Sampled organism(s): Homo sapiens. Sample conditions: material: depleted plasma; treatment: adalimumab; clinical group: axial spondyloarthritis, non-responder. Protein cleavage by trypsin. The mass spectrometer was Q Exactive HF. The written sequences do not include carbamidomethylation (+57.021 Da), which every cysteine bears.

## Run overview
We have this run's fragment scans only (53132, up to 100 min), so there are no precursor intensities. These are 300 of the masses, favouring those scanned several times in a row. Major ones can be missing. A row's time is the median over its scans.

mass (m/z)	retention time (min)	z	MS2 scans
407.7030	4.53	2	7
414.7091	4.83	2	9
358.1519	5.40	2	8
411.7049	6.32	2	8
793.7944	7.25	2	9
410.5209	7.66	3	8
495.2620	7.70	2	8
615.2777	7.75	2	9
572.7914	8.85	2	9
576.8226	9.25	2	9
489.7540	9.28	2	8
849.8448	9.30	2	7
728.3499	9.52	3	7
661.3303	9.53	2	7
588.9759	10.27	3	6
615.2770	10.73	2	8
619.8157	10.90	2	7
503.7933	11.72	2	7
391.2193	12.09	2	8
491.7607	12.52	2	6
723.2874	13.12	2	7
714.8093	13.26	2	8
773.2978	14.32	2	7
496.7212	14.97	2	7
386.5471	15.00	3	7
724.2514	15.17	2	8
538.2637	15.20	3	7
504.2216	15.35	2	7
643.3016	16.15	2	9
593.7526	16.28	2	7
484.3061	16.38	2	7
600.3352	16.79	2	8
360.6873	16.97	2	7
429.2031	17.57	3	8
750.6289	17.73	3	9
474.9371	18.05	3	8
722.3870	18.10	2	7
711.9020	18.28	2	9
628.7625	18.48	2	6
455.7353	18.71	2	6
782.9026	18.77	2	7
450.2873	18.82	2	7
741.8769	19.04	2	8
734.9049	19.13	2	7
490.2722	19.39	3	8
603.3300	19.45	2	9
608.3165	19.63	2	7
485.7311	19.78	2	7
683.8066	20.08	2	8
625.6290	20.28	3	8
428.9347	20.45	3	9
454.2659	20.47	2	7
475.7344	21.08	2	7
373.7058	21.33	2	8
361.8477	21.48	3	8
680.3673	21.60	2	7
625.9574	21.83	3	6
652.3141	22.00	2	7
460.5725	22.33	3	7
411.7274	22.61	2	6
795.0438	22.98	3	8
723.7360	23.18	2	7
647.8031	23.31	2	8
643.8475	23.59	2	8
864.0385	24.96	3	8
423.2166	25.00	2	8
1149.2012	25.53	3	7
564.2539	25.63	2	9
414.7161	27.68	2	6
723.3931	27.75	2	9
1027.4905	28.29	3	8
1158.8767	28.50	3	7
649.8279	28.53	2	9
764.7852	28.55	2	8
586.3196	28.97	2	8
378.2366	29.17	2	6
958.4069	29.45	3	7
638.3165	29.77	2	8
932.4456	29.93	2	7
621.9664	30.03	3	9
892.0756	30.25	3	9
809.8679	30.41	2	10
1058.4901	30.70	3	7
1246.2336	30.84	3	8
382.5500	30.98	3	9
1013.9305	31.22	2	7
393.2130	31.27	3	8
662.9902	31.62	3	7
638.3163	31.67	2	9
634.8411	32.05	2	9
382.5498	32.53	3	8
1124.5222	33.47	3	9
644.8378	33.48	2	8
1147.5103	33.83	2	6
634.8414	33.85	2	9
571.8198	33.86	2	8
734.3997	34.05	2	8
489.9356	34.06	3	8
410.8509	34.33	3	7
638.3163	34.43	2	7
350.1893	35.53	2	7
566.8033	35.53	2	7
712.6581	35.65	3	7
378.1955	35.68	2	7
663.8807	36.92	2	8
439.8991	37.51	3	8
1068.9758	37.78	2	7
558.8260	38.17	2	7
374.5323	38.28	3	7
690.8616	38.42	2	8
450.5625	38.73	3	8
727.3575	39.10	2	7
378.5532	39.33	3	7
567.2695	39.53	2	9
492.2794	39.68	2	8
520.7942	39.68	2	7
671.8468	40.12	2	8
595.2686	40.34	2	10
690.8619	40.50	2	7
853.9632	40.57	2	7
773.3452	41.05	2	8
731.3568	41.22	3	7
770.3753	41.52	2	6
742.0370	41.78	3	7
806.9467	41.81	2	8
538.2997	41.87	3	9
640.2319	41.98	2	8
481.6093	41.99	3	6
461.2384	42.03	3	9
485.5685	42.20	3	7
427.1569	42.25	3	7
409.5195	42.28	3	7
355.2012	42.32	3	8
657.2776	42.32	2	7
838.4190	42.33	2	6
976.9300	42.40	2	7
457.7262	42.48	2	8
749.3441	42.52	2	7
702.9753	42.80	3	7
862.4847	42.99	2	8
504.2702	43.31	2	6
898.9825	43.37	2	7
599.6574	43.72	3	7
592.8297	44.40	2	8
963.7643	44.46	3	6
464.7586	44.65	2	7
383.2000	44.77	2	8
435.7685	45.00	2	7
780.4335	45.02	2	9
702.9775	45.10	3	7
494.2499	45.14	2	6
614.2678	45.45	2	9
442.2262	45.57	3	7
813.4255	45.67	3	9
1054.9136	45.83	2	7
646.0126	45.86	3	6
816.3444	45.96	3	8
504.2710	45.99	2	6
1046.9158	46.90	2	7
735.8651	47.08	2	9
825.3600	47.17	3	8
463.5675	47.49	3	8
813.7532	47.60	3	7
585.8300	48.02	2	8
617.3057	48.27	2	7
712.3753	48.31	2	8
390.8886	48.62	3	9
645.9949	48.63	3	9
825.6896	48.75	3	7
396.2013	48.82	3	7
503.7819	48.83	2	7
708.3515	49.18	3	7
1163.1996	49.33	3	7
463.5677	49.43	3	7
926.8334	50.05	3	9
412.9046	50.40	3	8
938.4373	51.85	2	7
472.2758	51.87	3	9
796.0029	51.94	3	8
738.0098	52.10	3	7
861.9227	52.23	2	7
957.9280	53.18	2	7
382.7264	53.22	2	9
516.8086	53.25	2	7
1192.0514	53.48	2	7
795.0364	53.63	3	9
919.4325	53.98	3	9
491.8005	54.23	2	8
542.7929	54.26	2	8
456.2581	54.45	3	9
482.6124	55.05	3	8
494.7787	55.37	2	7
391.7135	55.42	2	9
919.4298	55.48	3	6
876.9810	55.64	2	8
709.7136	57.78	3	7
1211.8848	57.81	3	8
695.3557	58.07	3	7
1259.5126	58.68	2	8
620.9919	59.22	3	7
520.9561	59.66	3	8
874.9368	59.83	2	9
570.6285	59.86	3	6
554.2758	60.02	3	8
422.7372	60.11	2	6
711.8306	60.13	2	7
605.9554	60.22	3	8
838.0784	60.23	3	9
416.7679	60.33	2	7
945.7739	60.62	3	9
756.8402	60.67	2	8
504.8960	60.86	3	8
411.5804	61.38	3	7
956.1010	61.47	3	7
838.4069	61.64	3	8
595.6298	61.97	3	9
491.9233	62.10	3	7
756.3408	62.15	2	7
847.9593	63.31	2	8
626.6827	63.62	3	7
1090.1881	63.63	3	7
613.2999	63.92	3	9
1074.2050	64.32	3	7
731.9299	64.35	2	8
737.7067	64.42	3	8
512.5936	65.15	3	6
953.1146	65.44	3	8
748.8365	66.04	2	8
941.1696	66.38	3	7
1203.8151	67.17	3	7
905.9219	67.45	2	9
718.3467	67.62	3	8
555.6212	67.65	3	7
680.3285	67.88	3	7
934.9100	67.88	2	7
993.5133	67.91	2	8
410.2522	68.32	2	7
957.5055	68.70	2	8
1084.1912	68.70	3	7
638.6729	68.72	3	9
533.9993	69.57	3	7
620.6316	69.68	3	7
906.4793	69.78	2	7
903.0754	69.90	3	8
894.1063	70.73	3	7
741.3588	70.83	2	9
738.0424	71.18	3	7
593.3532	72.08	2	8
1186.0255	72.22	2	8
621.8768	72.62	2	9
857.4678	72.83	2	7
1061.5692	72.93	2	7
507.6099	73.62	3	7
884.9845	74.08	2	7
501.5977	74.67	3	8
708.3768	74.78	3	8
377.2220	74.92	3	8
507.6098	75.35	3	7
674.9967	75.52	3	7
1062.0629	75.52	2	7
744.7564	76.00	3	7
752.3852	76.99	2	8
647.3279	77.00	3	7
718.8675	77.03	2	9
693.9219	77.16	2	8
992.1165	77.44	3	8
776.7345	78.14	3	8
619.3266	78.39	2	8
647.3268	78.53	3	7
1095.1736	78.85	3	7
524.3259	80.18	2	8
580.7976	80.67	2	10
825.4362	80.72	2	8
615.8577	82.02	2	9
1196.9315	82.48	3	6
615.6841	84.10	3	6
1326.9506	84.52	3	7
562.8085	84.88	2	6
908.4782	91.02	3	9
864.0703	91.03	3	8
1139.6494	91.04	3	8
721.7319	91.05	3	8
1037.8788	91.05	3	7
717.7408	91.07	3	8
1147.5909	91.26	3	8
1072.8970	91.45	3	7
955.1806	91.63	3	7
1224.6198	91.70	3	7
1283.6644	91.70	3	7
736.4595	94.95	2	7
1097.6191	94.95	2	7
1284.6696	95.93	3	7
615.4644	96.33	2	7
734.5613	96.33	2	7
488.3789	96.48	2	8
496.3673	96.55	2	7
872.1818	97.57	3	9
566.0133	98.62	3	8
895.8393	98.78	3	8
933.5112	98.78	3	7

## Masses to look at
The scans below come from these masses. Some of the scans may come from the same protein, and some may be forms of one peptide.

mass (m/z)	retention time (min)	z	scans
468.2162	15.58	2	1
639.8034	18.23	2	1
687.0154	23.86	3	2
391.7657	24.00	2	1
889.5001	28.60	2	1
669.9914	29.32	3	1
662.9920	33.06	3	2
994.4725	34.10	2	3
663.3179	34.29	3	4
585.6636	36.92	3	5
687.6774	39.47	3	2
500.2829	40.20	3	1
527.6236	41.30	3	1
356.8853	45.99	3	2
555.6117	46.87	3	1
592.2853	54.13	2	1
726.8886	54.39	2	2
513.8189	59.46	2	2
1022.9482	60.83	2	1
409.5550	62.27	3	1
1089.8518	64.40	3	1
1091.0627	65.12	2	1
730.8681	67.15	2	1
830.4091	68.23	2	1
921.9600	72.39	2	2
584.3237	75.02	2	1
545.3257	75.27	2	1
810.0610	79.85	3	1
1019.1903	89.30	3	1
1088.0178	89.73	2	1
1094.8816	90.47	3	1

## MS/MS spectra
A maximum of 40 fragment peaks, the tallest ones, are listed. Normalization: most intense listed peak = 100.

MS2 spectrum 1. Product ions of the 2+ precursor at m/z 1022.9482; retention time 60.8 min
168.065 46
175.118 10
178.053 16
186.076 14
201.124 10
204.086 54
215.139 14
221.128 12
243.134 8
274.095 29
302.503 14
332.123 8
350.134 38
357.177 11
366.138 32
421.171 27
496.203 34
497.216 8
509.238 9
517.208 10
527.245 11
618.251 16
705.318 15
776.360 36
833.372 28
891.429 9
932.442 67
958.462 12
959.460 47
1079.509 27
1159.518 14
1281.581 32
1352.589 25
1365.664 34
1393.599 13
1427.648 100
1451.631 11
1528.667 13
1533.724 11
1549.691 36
Assigned peaks: y5 496.20 | y15 1427.65 | y16 1528.67 | b4 357.18 | b5 517.21 | b6 618.25 | b12 1159.52 | b14 1393.60 | b16 1549.69 | y8-H2O 705.32 | int(DYA) 350.13 | int(FSDA) 421.17
Proposed sequence: ADIGCTPGSGKDYAGVFSDAG (prob. 0.90)
Protein: Complement C3 (C3, P01024)

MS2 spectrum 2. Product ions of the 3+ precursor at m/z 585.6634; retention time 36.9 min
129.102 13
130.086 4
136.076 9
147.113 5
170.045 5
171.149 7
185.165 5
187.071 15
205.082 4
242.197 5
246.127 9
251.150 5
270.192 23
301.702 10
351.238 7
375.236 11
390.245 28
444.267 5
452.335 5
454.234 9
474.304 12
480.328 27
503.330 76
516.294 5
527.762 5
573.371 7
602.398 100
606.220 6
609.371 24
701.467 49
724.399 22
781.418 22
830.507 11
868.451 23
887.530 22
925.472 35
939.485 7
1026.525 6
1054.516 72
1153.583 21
Assigned peaks: y1 147.11 | y3 390.25 | y4 503.33 | y5 602.40 | y5 2+ 301.70 | y6 701.47 | y6 2+ 351.24 | y7 830.51 | y8 887.53 | y8 2+ 444.27 | y10 2+ 516.29 | b2 270.19 | b4 480.33 | b5 609.37 | b6 724.40 | b7 781.42 | b8 868.45 | b9 925.47 | b10 1054.52 | b10 2+ 527.76 | b11 1153.58 | y1-H2O 129.10 | y1-NH3 130.09 | b9-H2O 2+ 454.23 | a2 242.20 | a4 452.34 | a10 1026.53 | int(GE) 187.07
Proposed sequence: RIPIEDGSGEVVLSRK (prob. 0.99)
Protein: Complement C3 (C3, P01024)

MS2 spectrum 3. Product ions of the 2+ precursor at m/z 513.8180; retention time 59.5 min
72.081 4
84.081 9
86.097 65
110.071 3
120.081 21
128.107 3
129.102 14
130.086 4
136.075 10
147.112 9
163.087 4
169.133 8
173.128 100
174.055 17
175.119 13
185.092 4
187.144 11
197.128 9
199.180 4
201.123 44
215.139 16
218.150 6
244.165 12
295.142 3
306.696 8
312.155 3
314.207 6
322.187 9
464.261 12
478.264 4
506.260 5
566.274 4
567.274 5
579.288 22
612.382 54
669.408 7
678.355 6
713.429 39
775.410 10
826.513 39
Assigned peaks: y1 175.12 | y5 612.38 | y5 2+ 306.70 | y6 713.43 | y7 826.51 | b2 201.12 | b3 314.21 | a2 173.13 | int(IT-CO) 187.14 | int(IT-H2O) 197.13 | int(IT) 215.14 | immonium L/I 86.10
Proposed sequence: SIITPNILR (prob. 0.95)
Protein: Complement C3 (C3, P01024)

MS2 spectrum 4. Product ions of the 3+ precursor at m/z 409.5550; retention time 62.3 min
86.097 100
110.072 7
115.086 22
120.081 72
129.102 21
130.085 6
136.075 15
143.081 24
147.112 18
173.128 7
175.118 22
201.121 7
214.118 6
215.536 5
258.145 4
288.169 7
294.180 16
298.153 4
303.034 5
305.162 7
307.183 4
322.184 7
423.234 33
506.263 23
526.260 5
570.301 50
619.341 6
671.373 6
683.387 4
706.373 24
Assigned peaks: y1 175.12 | y2 322.18 | y3 423.23 | y4 570.30 | y5 683.39 | b2 143.08 | b3 214.12 | y2-NH3 305.16 | b7-H2O 526.26 | a2 115.09 | immonium L/I 86.10 | immonium F 120.08
Proposed sequence: AAAATGTIFTFR (prob. 0.99)
Protein: Plasma serine protease inhibitor (SERPINA5, P05154)

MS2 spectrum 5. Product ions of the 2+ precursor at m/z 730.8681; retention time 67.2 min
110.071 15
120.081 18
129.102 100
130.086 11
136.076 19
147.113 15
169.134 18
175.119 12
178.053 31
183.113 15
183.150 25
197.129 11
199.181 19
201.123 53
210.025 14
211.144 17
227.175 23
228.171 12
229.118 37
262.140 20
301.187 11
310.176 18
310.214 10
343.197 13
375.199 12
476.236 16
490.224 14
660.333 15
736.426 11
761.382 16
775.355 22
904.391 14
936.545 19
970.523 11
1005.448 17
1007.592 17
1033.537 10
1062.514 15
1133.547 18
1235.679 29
Assigned peaks: y2 262.14 | y4 476.24 | y6 761.38 | y9 1062.51 | y10 1133.55 | b2 229.12 | y3-H2O 343.20 | b3-H2O 310.18 | a2 201.12
Proposed sequence: EVVADSVWVDVKD (prob. 0.99)
Protein: Complement C3 (C3, P01024)

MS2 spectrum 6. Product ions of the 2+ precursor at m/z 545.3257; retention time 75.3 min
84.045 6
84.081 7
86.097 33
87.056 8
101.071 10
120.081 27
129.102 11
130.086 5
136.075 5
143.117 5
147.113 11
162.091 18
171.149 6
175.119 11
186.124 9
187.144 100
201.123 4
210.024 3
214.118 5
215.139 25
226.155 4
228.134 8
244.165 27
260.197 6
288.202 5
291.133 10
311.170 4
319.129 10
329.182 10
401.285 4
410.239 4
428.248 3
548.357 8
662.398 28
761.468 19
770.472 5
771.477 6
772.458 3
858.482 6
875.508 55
Assigned peaks: y1 175.12 | y2 288.20 | y3 401.29 | y4 548.36 | y5 662.40 | y6 761.47 | y7 875.51 | b2 215.14 | b3 329.18 | b4 428.25 | y7-NH3 858.48 | b3-H2O 311.17 | b4-H2O 410.24 | a2 187.14 | int(NV-CO) 186.12 | int(NV) 214.12 | int(LN) 228.13 | immonium L/I 86.10 | immonium N 87.06 | immonium F 120.08
Proposed sequence: TLNVNFLLR (prob. 0.99)
Protein: Complement C3 (C3, P01024)

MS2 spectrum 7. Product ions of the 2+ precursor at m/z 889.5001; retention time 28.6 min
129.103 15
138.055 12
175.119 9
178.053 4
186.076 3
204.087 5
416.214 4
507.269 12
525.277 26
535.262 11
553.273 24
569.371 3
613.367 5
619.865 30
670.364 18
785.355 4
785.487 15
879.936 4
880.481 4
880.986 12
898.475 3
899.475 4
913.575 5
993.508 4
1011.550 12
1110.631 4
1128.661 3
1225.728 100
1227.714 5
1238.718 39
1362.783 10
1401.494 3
Assigned peaks: y1 175.12 | y7 785.49 | y8 913.58 | y11 1225.73 | y11 2+ 613.37 | y12 1362.78 | b4 416.21 | b5 553.27 | b9 993.51 | b5-H2O 535.26 | a5 525.28 | parent-NH3 2+ 880.99
Proposed sequence: SINTHPSQKPLSITVR (prob. 0.90)
Protein: Complement C3 (C3, P01024)

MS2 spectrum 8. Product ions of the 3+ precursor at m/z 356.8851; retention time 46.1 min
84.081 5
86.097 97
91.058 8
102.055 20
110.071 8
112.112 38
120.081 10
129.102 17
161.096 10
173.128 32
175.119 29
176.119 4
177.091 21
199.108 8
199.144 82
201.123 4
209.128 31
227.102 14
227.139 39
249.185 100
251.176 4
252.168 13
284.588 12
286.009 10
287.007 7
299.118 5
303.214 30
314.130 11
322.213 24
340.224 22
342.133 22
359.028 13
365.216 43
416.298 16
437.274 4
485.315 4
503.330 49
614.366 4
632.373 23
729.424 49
Assigned peaks: y1 175.12 | y2 303.21 | y3 416.30 | y4 503.33 | y4 2+ 252.17 | y5 632.37 | y6 729.42 | y6 2+ 365.22 | b2 227.14 | b3 340.22 | b4 437.27 | y4-H2O 485.32 | y5-H2O 614.37 | b2-H2O 209.13 | b3-H2O 322.21 | a1 112.11 | a2 199.14 | int(SL-CO) 173.13 | int(PE-CO) 199.11 | int(SL) 201.12 | int(PE) 227.10 | immonium K-NH3 84.08 | immonium L/I 86.10 | immonium E 102.06
Proposed sequence: [+26.0157]-ISLPESLKR (prob. 0.85) / something unlisted (prob. 0.15)
Protein: Complement C3 (C3, P01024)

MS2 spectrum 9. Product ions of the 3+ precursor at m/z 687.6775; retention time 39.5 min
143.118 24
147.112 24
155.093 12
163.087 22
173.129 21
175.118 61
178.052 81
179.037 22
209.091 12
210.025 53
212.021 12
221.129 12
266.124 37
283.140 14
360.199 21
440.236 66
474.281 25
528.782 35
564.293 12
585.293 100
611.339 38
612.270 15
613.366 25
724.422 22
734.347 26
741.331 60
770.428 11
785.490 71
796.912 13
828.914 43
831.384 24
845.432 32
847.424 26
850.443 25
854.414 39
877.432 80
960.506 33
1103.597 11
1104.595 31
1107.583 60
Assigned peaks: y1 175.12 | y4 440.24 | y7 741.33 | y8 854.41 | y15 2+ 828.91 | y16 2+ 877.43 | y16 3+ 585.29 | b2 209.09 | y15-CH4SO 2+ 796.91 | y16-CH4SO 2+ 845.43 | int(HGA) 266.12 | int(PGQ) 283.14
Proposed sequence: [-17.0265]-QPVPGQQM[+15.9949]TLKIEGDHGAR (prob. 0.90)
Protein: Complement C3 (C3, P01024)

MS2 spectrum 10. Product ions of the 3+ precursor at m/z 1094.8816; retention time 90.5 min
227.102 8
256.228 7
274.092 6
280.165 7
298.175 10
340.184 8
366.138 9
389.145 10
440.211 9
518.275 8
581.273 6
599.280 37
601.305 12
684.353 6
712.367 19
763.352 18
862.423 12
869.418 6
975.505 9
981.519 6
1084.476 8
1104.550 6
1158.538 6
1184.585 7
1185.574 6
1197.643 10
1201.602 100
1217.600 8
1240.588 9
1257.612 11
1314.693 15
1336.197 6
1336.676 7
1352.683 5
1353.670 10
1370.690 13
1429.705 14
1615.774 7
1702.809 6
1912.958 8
Assigned peaks: y4 518.28 | y6 763.35 | y7 862.42 | y8 975.51 | y9 1104.55 | y10 1201.60 | y10 2+ 601.31 | y11 1314.69 | y12 1429.71 | y13 1615.77 | y14 1702.81 | y16 1912.96 | b11 1158.54 | b12 1257.61 | b13 1370.69 | y10-NH3 1184.59 | b10-NH3 1084.48 | b12-NH3 1240.59 | b13-H2O 1352.68 | b13-NH3 1353.67 | int(PE) 227.10 | int(PLS-H2O) 280.17 | int(PLS) 298.18 | int(IPE) 340.18 | int(SWD) 389.15 | int(PLSWD) 599.28 | int(PLSWDI) 712.37
Proposed sequence: QDSLSSQNQLGVLPLSWDIPELVNMGQWK (prob. 0.90)
Protein: Complement C3 (C3, P01024)

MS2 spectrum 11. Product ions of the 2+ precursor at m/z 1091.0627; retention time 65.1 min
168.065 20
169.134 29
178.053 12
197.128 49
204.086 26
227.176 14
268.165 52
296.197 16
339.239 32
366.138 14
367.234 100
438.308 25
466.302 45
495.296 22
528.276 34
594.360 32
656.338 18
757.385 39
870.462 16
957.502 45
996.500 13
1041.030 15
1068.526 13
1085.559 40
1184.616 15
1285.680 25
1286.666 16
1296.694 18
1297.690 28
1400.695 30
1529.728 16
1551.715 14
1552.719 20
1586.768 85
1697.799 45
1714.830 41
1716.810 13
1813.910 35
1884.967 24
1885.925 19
Assigned peaks: y13 1286.67 | y19 1885.93 | b2 197.13 | b3 296.20 | b4 367.23 | b5 466.30 | b6 594.36 | b10 996.50 | y6-H2O 528.28 | y7-H2O 656.34 | y8-H2O 757.39 | y9-H2O 870.46 | y10-H2O 957.50 | y11-H2O 1068.53 | y17-H2O 1697.80 | a2 169.13 | a4 339.24 | a5 438.31 | int(PVA) 268.17 | int(PVAVQ) 495.30
Proposed sequence: VPVAVQGEDTVQ[-17.0265]SLTQGDGVAK (prob. 0.30) / something unlisted (prob. 0.70)
Protein: Complement C3 (C3, P01024), if the peptide is right

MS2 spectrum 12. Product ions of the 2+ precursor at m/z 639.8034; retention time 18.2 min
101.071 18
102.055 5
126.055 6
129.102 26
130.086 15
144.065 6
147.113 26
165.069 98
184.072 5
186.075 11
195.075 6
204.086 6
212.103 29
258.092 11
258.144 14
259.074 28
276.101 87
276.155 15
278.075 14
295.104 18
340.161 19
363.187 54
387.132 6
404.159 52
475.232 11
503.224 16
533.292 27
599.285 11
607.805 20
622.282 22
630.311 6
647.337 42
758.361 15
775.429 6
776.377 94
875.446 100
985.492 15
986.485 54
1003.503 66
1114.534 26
Assigned peaks: y1 147.11 | y2 276.16 | y3 363.19 | y5 533.29 | y6 647.34 | y7 776.38 | y8 875.45 | y9 1003.50 | b2 276.10 | b3 404.16 | b4 503.22 | y1-H2O 129.10 | y1-NH3 130.09 | y2-H2O 258.14 | y6-NH3 630.31 | y7-H2O 758.36 | y9-H2O 985.49 | y9-NH3 986.49 | y10-NH3 1114.53 | b2-CH4SO 212.10 | b2-H2O 258.09 | b2-NH3 259.07 | b3-CH4SO 340.16 | b3-NH3 387.13 | a4 475.23 | parent-CH4SO 2+ 607.81 | immonium Q 101.07 | immonium E 102.06
Proposed sequence: M[+15.9949]QQVENGLSEK (prob. 0.99)
Protein: Plasma serine protease inhibitor (SERPINA5, P05154)

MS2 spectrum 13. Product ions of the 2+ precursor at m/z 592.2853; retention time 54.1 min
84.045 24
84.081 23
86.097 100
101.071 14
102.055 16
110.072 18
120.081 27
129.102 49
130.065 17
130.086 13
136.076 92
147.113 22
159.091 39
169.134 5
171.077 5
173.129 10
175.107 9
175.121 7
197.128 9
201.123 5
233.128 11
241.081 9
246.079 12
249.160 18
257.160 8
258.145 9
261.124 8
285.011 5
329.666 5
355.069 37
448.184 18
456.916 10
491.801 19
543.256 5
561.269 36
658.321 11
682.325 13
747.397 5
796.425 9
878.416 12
Assigned peaks: y2 175.11 | b4 448.18 | b5 561.27 | b6 658.32 | y3-H2O 258.15 | b5-H2O 543.26 | immonium Q-NH3 84.05 | immonium L/I 86.10 | immonium Q 101.07 | immonium Y 136.08
Proposed sequence: TM[+15.9949]QALPYSTVG (prob. 0.65) / something unlisted (prob. 0.35)
Protein: Complement C3 (C3, P01024), if the peptide is right

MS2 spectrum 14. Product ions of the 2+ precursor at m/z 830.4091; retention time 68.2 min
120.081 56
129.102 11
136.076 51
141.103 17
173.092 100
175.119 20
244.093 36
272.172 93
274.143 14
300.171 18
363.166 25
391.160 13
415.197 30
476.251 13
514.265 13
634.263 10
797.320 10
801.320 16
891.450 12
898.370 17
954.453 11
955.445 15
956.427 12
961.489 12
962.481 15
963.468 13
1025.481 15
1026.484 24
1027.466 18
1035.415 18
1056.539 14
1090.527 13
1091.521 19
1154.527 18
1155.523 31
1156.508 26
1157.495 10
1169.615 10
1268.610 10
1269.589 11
Assigned peaks: y2 173.09 | y3 274.14 | b2 300.17 | b3 415.20 | b4 514.27 | b9 1056.54 | b10 1169.62 | a2 272.17
Proposed sequence: IWDVVEKADIGCTPG (prob. 0.99)
Protein: Complement C3 (C3, P01024)

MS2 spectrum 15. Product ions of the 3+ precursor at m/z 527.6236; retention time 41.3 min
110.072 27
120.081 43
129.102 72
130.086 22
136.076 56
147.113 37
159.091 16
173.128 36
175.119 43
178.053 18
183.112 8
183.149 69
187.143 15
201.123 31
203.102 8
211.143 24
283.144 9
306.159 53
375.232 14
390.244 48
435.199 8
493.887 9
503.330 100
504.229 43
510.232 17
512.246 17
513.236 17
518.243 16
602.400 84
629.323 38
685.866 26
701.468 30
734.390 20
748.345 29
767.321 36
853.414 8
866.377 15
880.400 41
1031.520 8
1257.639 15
Assigned peaks: y1 147.11 | y3 390.24 | y4 503.33 | y5 602.40 | y6 701.47 | y12 1257.64 | y12 2+ 629.32 | y13 2+ 685.87 | y14 2+ 734.39 | b2 211.14 | b9 880.40 | y1-H2O 129.10 | y1-NH3 130.09 | a2 183.15 | int(LS-CO) 173.13 | int(LS-H2O) 183.11 | int(LS) 201.12
Proposed sequence: IPIED[-18.0106]GSGEVVLSRK (prob. 0.30) / IPIEDGS[-18.0106]GEVVLSRK (prob. 0.20) / IPIEDGSGE[-18.0106]VVLSRK (prob. 0.20) / IPIE[-18.0106]DGSGEVVLSRK (prob. 0.20)
Protein: Complement C3 (C3, P01024)

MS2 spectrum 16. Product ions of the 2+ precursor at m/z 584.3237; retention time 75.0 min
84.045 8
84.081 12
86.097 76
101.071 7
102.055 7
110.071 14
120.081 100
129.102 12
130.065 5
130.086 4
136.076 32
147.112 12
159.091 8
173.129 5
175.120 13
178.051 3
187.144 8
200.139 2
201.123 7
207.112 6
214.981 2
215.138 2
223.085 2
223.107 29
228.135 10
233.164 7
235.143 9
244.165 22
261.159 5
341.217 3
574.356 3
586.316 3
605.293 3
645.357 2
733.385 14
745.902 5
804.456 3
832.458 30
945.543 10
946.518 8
Assigned peaks: y2 223.11 | b6 586.32 | b7 733.39 | b8 832.46 | b9 945.54 | a8 804.46 | int(IF-CO) 233.16 | int(IF) 261.16 | immonium E-H2O 84.05 | immonium K-NH3 84.08 | immonium L/I 86.10 | immonium E 102.06 | immonium F 120.08
Proposed sequence: KVEGTAFVIFG (prob. 0.65) / something unlisted (prob. 0.35)
Protein: Complement C3 (C3, P01024), if the peptide is right

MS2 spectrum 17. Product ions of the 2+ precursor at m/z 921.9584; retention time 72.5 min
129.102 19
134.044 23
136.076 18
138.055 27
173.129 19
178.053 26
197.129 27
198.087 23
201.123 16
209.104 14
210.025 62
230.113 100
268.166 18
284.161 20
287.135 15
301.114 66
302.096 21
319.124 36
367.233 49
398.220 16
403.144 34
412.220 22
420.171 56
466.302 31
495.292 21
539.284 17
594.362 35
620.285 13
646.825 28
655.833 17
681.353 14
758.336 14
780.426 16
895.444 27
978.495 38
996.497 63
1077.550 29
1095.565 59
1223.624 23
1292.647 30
Assigned peaks: y1 134.04 | y3 319.12 | y4 420.17 | y6 620.29 | b2 197.13 | b4 367.23 | b5 466.30 | b6 594.36 | b8 780.43 | b9 895.44 | b10 996.50 | b11 1095.57 | b12 1223.62 | y3-H2O 301.11 | y3-NH3 302.10 | y4-NH3 403.14 | b10-H2O 978.50 | b11-H2O 1077.55 | b13-H2O 1292.65 | int(TV-CO) 173.13 | int(TV) 201.12 | int(TQ) 230.11 | int(PVA) 268.17 | int(TQG) 287.14 | int(PVAVQ) 495.29
Proposed sequence: VPVAVQGEDTVQSLTQGD (prob. 0.99)
Protein: Complement C3 (C3, P01024)

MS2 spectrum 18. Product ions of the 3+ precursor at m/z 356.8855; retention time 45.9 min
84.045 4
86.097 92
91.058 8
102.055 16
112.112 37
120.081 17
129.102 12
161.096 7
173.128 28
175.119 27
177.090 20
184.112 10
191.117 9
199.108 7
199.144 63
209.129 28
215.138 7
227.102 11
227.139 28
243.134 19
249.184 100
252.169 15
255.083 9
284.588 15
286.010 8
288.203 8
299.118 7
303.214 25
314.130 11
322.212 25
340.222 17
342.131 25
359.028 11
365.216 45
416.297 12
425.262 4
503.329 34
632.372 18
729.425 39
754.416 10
The same precursor as scan 8 and at about the same time. Recurring here: scan 8's y1, y2, y3, y4, y4 2+, y5, y6 and y6 2+.
Assigned peaks: y1 175.12 | y2 303.21 | y3 416.30 | y4 503.33 | y4 2+ 252.17 | y5 632.37 | y6 729.43 | y6 2+ 365.22 | b2 227.14 | b3 340.22 | b2-H2O 209.13 | b3-H2O 322.21 | a1 112.11 | a2 199.14 | int(PE-CO) 199.11 | int(PE) 227.10 | immonium E-H2O 84.05 | immonium L/I 86.10 | immonium E 102.06
Proposed sequence: [+26.0157]-ISLPESLKR (prob. 0.85) / something unlisted (prob. 0.15)
Protein: Complement C3 (C3, P01024)

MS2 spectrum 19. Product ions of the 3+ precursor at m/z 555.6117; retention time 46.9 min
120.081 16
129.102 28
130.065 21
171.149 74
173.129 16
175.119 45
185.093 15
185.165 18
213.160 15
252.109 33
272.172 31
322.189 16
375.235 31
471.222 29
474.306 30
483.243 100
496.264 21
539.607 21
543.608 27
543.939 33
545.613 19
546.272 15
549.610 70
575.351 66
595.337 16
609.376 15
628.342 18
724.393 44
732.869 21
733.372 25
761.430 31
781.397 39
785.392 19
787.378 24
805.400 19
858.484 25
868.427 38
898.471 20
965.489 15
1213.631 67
Assigned peaks: y1 175.12 | y3 375.24 | y4 474.31 | y9 2+ 471.22 | b5 609.38 | b6 724.39 | parent-H2O 3+ 549.61
Proposed sequence: RIPIEDGSGEVVLSR + a calcium ion in place of two protons (+37.947 Da) (site open) (prob. 0.40) / something unlisted (prob. 0.60)
Protein: Complement C3 (C3, P01024), if the peptide is right

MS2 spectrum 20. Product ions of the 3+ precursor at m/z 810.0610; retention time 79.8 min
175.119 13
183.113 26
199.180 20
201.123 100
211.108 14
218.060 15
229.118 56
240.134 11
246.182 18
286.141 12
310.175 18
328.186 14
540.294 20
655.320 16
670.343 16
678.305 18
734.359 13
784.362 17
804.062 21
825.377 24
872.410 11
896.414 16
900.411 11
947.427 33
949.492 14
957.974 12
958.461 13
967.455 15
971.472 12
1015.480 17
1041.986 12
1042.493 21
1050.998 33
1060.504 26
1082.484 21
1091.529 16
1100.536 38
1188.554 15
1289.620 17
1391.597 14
Assigned peaks: y2 246.18 | y17 2+ 957.97 | y18 2+ 1015.48 | y19 2+ 1051.00 | y20 2+ 1100.54 | b2 229.12 | b3 328.19 | y19-H2O 2+ 1041.99 | y19-NH3 2+ 1042.49 | y20-H2O 2+ 1091.53 | b2-H2O 211.11 | b3-H2O 310.18 | a2 201.12 | parent-H2O 3+ 804.06 | int(VAD) 286.14
Proposed sequence: EVVADSVWVDVKDSCVGSLVVK with a calcium ion in place of two protons (+37.947 Da); the site is not settled (prob. 0.40) / something unlisted (prob. 0.60)
Protein: Complement C3 (C3, P01024), if the peptide is right

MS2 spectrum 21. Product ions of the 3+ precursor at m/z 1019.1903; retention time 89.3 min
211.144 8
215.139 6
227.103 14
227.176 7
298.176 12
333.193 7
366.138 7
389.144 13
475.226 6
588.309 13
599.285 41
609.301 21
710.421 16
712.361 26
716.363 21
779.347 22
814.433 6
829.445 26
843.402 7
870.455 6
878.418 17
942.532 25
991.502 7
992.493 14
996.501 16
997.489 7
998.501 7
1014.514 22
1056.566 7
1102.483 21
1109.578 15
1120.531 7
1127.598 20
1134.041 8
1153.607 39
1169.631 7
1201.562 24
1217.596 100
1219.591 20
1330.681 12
Assigned peaks: y2 333.19 | y6 779.35 | y7 878.42 | y8 991.50 | y10 1217.60 | y10 2+ 609.30 | y11 1330.68 | b10 1014.51 | b11 1127.60 | b10-H2O 996.50 | b10-NH3 997.49 | int(LP) 211.14 | int(PE) 227.10 | int(PLS) 298.18 | int(SWD) 389.14 | int(PLSWD) 599.29 | int(PLSWDI) 712.36
Proposed sequence: SLSSQNQLGVLPLSWDIPELVNM[+15.9949]GQWK (prob. 0.90)
Protein: Complement C3 (C3, P01024)

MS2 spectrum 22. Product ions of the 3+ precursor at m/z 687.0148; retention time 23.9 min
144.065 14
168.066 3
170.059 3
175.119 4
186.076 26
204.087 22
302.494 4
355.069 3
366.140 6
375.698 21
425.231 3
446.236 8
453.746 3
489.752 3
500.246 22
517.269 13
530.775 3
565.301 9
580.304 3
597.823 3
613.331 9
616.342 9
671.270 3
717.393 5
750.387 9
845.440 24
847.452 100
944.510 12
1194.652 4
Assigned peaks: y1 175.12 | y4 446.24 | y5 517.27 | y6 616.34 | y7 717.39 | y9 845.44 | y10 944.51 | y12 1194.65 | b4 500.25 | b5 613.33 | b6 750.39 | b6 2+ 375.70 | b7 2+ 425.23 | b8 2+ 453.75 | b10-H2O 2+ 530.78 | oxonium HexNAc fragment 144.07 | oxonium HexNAc-2H2O 168.07 | oxonium HexNAc-H2O 186.08 | oxonium HexNAc 204.09 | oxonium HexHexNAc 366.14 | Y0 3+ 565.30 | Y0 2+ 847.45
Proposed sequence: RVEDLHVGATVAPSSR + O-linked sugar of composition HexNAc1Hex1 (+365.132 Da) (site open) (prob. 0.90)
Protein: Plasma serine protease inhibitor (SERPINA5, P05154)

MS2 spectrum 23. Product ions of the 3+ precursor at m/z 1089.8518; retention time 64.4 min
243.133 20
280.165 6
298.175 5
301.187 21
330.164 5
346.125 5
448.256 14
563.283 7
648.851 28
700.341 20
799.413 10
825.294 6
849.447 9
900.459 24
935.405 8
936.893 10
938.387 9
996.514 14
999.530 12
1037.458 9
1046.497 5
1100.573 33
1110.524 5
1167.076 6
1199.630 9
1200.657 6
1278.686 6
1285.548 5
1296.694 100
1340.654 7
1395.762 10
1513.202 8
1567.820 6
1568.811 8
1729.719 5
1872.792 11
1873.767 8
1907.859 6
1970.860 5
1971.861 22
Assigned peaks: y3 301.19 | y4 448.26 | y5 563.28 | y6 700.34 | y7 799.41 | y8 900.46 | y9 999.53 | y10 1100.57 | y11 1199.63 | y12 1296.69 | y12 2+ 648.85 | y13 1395.76 | y15 1567.82 | y21 2+ 1110.52 | y22 2+ 1167.08 | y25 2+ 1340.65 | y28 2+ 1513.20 | b2 243.13 | b3 330.16 | b8 935.41 | b17 1872.79 | b17 2+ 936.89 | b18 1971.86 | y12-H2O 1278.69 | b18-CH4SO 1907.86 | int(PVT-H2O) 280.17 | int(PVT) 298.18 | int(ESE) 346.13 | y15 13C 1568.81
Proposed sequence: LESEETM[+15.9949]VLEAHDAQ[+0.9840]GDVPVTVTVHDFPGK (prob. 0.85) / something unlisted (prob. 0.15)
Protein: Complement C3 (C3, P01024)

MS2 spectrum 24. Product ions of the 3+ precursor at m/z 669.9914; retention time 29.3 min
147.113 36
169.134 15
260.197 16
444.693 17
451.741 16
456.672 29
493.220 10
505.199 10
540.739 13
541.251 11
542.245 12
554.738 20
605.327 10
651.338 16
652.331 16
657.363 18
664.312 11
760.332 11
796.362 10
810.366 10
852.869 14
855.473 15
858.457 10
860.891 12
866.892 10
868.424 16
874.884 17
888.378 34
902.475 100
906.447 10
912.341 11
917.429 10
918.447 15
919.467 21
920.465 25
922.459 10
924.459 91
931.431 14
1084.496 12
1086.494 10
Assigned peaks: no ion series assigned
Proposed sequence: no confident match

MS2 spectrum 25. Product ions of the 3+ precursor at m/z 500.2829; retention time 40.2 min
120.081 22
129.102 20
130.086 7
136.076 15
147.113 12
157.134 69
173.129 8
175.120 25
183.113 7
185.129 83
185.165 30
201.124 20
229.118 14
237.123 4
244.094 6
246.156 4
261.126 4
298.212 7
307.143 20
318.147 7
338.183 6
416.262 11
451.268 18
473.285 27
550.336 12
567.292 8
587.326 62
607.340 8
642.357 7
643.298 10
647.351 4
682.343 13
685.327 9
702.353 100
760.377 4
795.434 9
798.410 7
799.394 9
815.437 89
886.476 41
Assigned peaks: y1 175.12 | y2 338.18 | y3 451.27 | y4 550.34 | y7 795.43 | immonium Y 136.08
Proposed sequence: KTIYTPGSTVLYR (prob. 0.90)
Protein: Complement C3 (C3, P01024)

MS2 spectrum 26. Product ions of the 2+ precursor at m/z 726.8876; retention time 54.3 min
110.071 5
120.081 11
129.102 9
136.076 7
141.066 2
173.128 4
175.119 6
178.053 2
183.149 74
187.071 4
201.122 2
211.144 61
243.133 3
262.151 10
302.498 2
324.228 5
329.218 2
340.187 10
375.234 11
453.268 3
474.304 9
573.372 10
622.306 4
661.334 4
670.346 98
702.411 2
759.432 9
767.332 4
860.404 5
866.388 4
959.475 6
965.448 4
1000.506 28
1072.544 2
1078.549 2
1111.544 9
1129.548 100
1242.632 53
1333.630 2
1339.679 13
Assigned peaks: y1 175.12 | y2 262.15 | y3 375.23 | y4 474.30 | y5 573.37 | y6 702.41 | y7 759.43 | y10 1000.51 | y11 1129.55 | y12 1242.63 | y13 1339.68 | y13 2+ 670.35 | b2 211.14 | b3 324.23 | b4 453.27 | b11 1078.55 | y11-H2O 1111.54 | y13-H2O 2+ 661.33 | a2 183.15 | int(LS-CO) 173.13 | int(GE) 187.07 | int(LS) 201.12 | int(IE) 243.13 | int(PIE) 340.19
Proposed sequence: IPIED[-18.0106]GSGEVVLSR (prob. 0.50) / IPIEDGS[-18.0106]GEVVLSR (prob. 0.35)
Protein: Complement C3 (C3, P01024)

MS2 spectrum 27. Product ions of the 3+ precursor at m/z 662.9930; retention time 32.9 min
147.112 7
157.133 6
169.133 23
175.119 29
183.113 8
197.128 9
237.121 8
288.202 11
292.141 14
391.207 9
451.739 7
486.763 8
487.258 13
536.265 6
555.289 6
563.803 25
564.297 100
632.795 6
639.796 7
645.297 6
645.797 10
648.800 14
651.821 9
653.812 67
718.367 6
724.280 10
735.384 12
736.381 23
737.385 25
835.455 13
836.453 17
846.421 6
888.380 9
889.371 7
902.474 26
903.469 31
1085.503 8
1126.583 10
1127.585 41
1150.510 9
Assigned peaks: y1 147.11 | y8 902.47 | y8 2+ 451.74 | b8 888.38 | y8 13C 903.47
Proposed sequence: SGQSEDRQPVPGQQMTLK with an M+1 precursor (prob. 0.15) / SGQSEDRQ[+0.9840]PVPGQQMTLK (prob. 0.10) / SGQ[+0.9840]SEDRQPVPGQQMTLK (prob. 0.10) / something unlisted (prob. 0.65)
Protein: Complement C3 (C3, P01024), if the peptide is right

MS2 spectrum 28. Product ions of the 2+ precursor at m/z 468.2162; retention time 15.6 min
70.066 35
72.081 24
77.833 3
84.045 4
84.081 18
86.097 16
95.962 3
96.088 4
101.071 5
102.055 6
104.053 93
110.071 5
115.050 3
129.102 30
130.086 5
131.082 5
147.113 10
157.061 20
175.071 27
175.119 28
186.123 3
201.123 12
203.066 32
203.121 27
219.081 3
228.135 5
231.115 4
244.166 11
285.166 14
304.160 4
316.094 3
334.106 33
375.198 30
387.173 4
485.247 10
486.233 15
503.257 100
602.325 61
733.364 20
Assigned peaks: y1 175.12 | y2 304.16 | y3 375.20 | y4 503.26 | y5 602.33 | y6 733.36 | b2 203.07 | b3 334.11 | y4-H2O 485.25 | y4-NH3 486.23 | b3-H2O 316.09 | a2 175.07 | int(MV-CO) 203.12 | int(VQ) 228.14 | int(MV) 231.12 | immonium V 72.08 | immonium E-H2O 84.05 | immonium Q 101.07 | immonium E 102.06 | immonium M 104.05
Proposed sequence: SDMVQAER (prob. 0.99)
Protein: Complement C3 (C3, P01024)

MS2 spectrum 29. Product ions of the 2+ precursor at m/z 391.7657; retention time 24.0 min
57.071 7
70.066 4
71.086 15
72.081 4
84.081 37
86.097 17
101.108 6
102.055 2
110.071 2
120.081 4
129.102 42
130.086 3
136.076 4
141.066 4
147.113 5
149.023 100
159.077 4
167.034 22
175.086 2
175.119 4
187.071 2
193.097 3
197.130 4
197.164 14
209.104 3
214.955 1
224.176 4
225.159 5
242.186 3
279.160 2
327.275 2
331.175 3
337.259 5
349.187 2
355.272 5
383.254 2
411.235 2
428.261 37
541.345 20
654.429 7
Assigned peaks: y1 175.12 | y4 428.26 | y5 541.35 | y6 654.43 | b2 242.19 | b3 355.27 | y4-NH3 411.24 | b2-H2O 224.18 | b2-NH3 225.16 | b3-H2O 337.26 | a1 101.11 | a3 327.28 | parent-NH3 2+ 383.25 | immonium P 70.07 | immonium V 72.08 | immonium K-NH3 84.08 | immonium L/I 86.10
Proposed sequence: KLLPVGR (prob. 0.95)
Protein: Complement C3 (C3, P01024)

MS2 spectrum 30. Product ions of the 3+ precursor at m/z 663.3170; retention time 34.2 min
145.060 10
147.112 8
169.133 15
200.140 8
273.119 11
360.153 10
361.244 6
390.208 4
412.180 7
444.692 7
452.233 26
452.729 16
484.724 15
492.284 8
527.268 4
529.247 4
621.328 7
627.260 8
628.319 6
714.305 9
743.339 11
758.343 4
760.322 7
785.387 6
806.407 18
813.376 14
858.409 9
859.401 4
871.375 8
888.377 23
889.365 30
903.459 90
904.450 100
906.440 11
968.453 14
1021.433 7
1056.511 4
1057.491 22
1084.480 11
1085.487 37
Assigned peaks: y1 147.11 | y3 361.24 | y4 492.28 | y5 621.33 | y7 806.41 | y8 903.46 | y8 2+ 452.23 | y15 2+ 858.41 | b2 145.06 | b3 273.12 | b4 360.15 | b7 760.32 | b8 889.37 | b10 1085.49 | a10 1057.49 | int(PGQQ[+0.9840]) 412.18
Proposed sequence: SGQSEDRQ[+0.9840]PVPGQQ[+0.9840]MTLK (prob. 0.80) / something unlisted (prob. 0.20)
Protein: Complement C3 (C3, P01024), if the peptide is right

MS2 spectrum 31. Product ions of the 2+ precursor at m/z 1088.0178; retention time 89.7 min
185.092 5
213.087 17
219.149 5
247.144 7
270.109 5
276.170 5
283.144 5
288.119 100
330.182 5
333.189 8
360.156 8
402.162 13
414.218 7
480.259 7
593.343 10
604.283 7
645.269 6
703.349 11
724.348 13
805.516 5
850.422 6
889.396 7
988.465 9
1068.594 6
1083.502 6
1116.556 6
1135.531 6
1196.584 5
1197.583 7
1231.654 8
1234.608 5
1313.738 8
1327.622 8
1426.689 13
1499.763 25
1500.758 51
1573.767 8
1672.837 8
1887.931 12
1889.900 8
Assigned peaks: y3 288.12 | y4 402.16 | b6 724.35 | b9 1083.50 | b10 1196.58 | b11 1327.62 | b12 1426.69 | b13 1573.77 | b14 1672.84 | b16 1887.93 | y3-H2O 270.11 | a2 283.14 | int(PD-CO) 185.09 | int(PD) 213.09 | int(VF-CO) 219.15 | int(VF) 247.14 | int(FK) 276.17 | int(PFD) 360.16 | int(KPGM) 414.22 | int(PFDLM) 604.28 | int(PGMPFD) 645.27 | int(PFDLMV) 703.35 | b10 13C 1197.58
Proposed sequence: YFKPGMPFDLMVFVTNPDG (prob. 0.99)
Protein: Complement C3 (C3, P01024)

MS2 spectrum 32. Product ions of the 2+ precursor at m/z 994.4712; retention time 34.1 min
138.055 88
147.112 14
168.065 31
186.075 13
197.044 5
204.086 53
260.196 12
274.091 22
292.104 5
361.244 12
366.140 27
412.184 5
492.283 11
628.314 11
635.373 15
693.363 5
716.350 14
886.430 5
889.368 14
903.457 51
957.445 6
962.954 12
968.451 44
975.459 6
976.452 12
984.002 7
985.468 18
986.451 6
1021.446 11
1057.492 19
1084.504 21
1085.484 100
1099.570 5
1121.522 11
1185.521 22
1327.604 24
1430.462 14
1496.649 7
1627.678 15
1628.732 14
Assigned peaks: y1 147.11 | y2 260.20 | y3 361.24 | y4 492.28 | y8 903.46 | y10 1099.57 | b8 889.37 | b10 1085.48 | b14 1496.65 | b15 1627.68 | y8-NH3 886.43 | a10 1057.49 | parent-H2O 2+ 985.47 | int(PGQQ[+0.9840]) 412.18
Proposed sequence: SGQSEDRQ[+0.9840]PVPGQQ[+0.9840]MTLK (prob. 0.20) / SGQ[+0.9840]SEDRQPVPGQQ[+0.9840]MTLK (prob. 0.20) / SGQSEDRQ[+0.9840]PVPGQ[+0.9840]QMTLK (prob. 0.20) / SGQ[+0.9840]SEDRQPVPGQ[+0.9840]QMTLK (prob. 0.20) / something unlisted (prob. 0.20)
Protein: Complement C3 (C3, P01024)

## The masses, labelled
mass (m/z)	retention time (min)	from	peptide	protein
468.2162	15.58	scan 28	SDMVQAER	C3
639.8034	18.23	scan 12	M[+15.9949]QQVENGLSEK	SERPINA5
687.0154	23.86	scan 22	RVEDLHVGATVAPSSR plus O-linked sugar of composition HexNAc1Hex1 (+365.132 Da), site not determined	SERPINA5
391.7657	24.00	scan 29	KLLPVGR	C3
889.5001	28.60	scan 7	SINTHPSQKPLSITVR	C3
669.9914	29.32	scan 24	unlabelled	-
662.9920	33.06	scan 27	SGQSEDRQPVPGQQMTLK with an M+1 precursor (only a guess)	C3, if the peptide is right
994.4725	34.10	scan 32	SGQSEDRQ[+0.9840]PVPGQQ[+0.9840]MTLK (site uncertain)	C3
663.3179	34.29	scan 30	SGQSEDRQ[+0.9840]PVPGQQ[+0.9840]MTLK (uncertain)	C3, if the peptide is right
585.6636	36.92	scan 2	RIPIEDGSGEVVLSRK	C3
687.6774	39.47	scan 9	[-17.0265]-QPVPGQQM[+15.9949]TLKIEGDHGAR	C3
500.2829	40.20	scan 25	KTIYTPGSTVLYR	C3
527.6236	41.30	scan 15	IPIED[-18.0106]GSGEVVLSRK (site uncertain)	C3
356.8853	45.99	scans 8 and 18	[+26.0157]-ISLPESLKR	C3
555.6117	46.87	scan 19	RIPIEDGSGEVVLSR and a calcium ion in place of two protons (+37.947 Da), position not fixed by the fragments (only a guess)	C3, if the peptide is right
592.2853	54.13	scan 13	TM[+15.9949]QALPYSTVG (uncertain)	C3, if the peptide is right
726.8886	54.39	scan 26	IPIED[-18.0106]GSGEVVLSR (site uncertain)	C3
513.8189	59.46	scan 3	SIITPNILR	C3
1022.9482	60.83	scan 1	ADIGCTPGSGKDYAGVFSDAG	C3
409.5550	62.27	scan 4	AAAATGTIFTFR	SERPINA5
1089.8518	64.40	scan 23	LESEETM[+15.9949]VLEAHDAQ[+0.9840]GDVPVTVTVHDFPGK	C3
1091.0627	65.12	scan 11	VPVAVQGEDTVQ[-17.0265]SLTQGDGVAK (only a guess)	C3, if the peptide is right
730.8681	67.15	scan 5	EVVADSVWVDVKD	C3
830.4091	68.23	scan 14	IWDVVEKADIGCTPG	C3
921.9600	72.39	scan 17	VPVAVQGEDTVQSLTQGD	C3
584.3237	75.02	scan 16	KVEGTAFVIFG (uncertain)	C3, if the peptide is right
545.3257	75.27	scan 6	TLNVNFLLR	C3
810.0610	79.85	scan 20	EVVADSVWVDVKDSCVGSLVVK, carrying a calcium ion in place of two protons (+37.947 Da) at an undetermined site (only a guess)	C3, if the peptide is right
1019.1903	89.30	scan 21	SLSSQNQLGVLPLSWDIPELVNM[+15.9949]GQWK	C3
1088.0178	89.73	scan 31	YFKPGMPFDLMVFVTNPDG	C3
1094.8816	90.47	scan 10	QDSLSSQNQLGVLPLSWDIPELVNMGQWK	C3

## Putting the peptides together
- Scans 1, 2, 3, 5, 6, 7, 8, 9, 10, 14, 15, 17, 18, 21, 23, 25, 26, 28, 29, 31 and 32: 20 peptides of Complement C3 (C3, P01024). These scans cover residues 27-65, 136-148, 155-161, 177-205, 282-305, 336-343, 363-381, 387-404, 410-425, 470-478, 545-557, 567-592 and 616-643 of its 1663 residues. Scans 11, 13, 16, 19, 20, 27 and 30 may belong here too.
- Scans 4, 12 and 22: 3 peptides of Plasma serine protease inhibitor (SERPINA5, P05154). These scans cover residues 30-45, 275-285 and 362-373 of its 406 residues.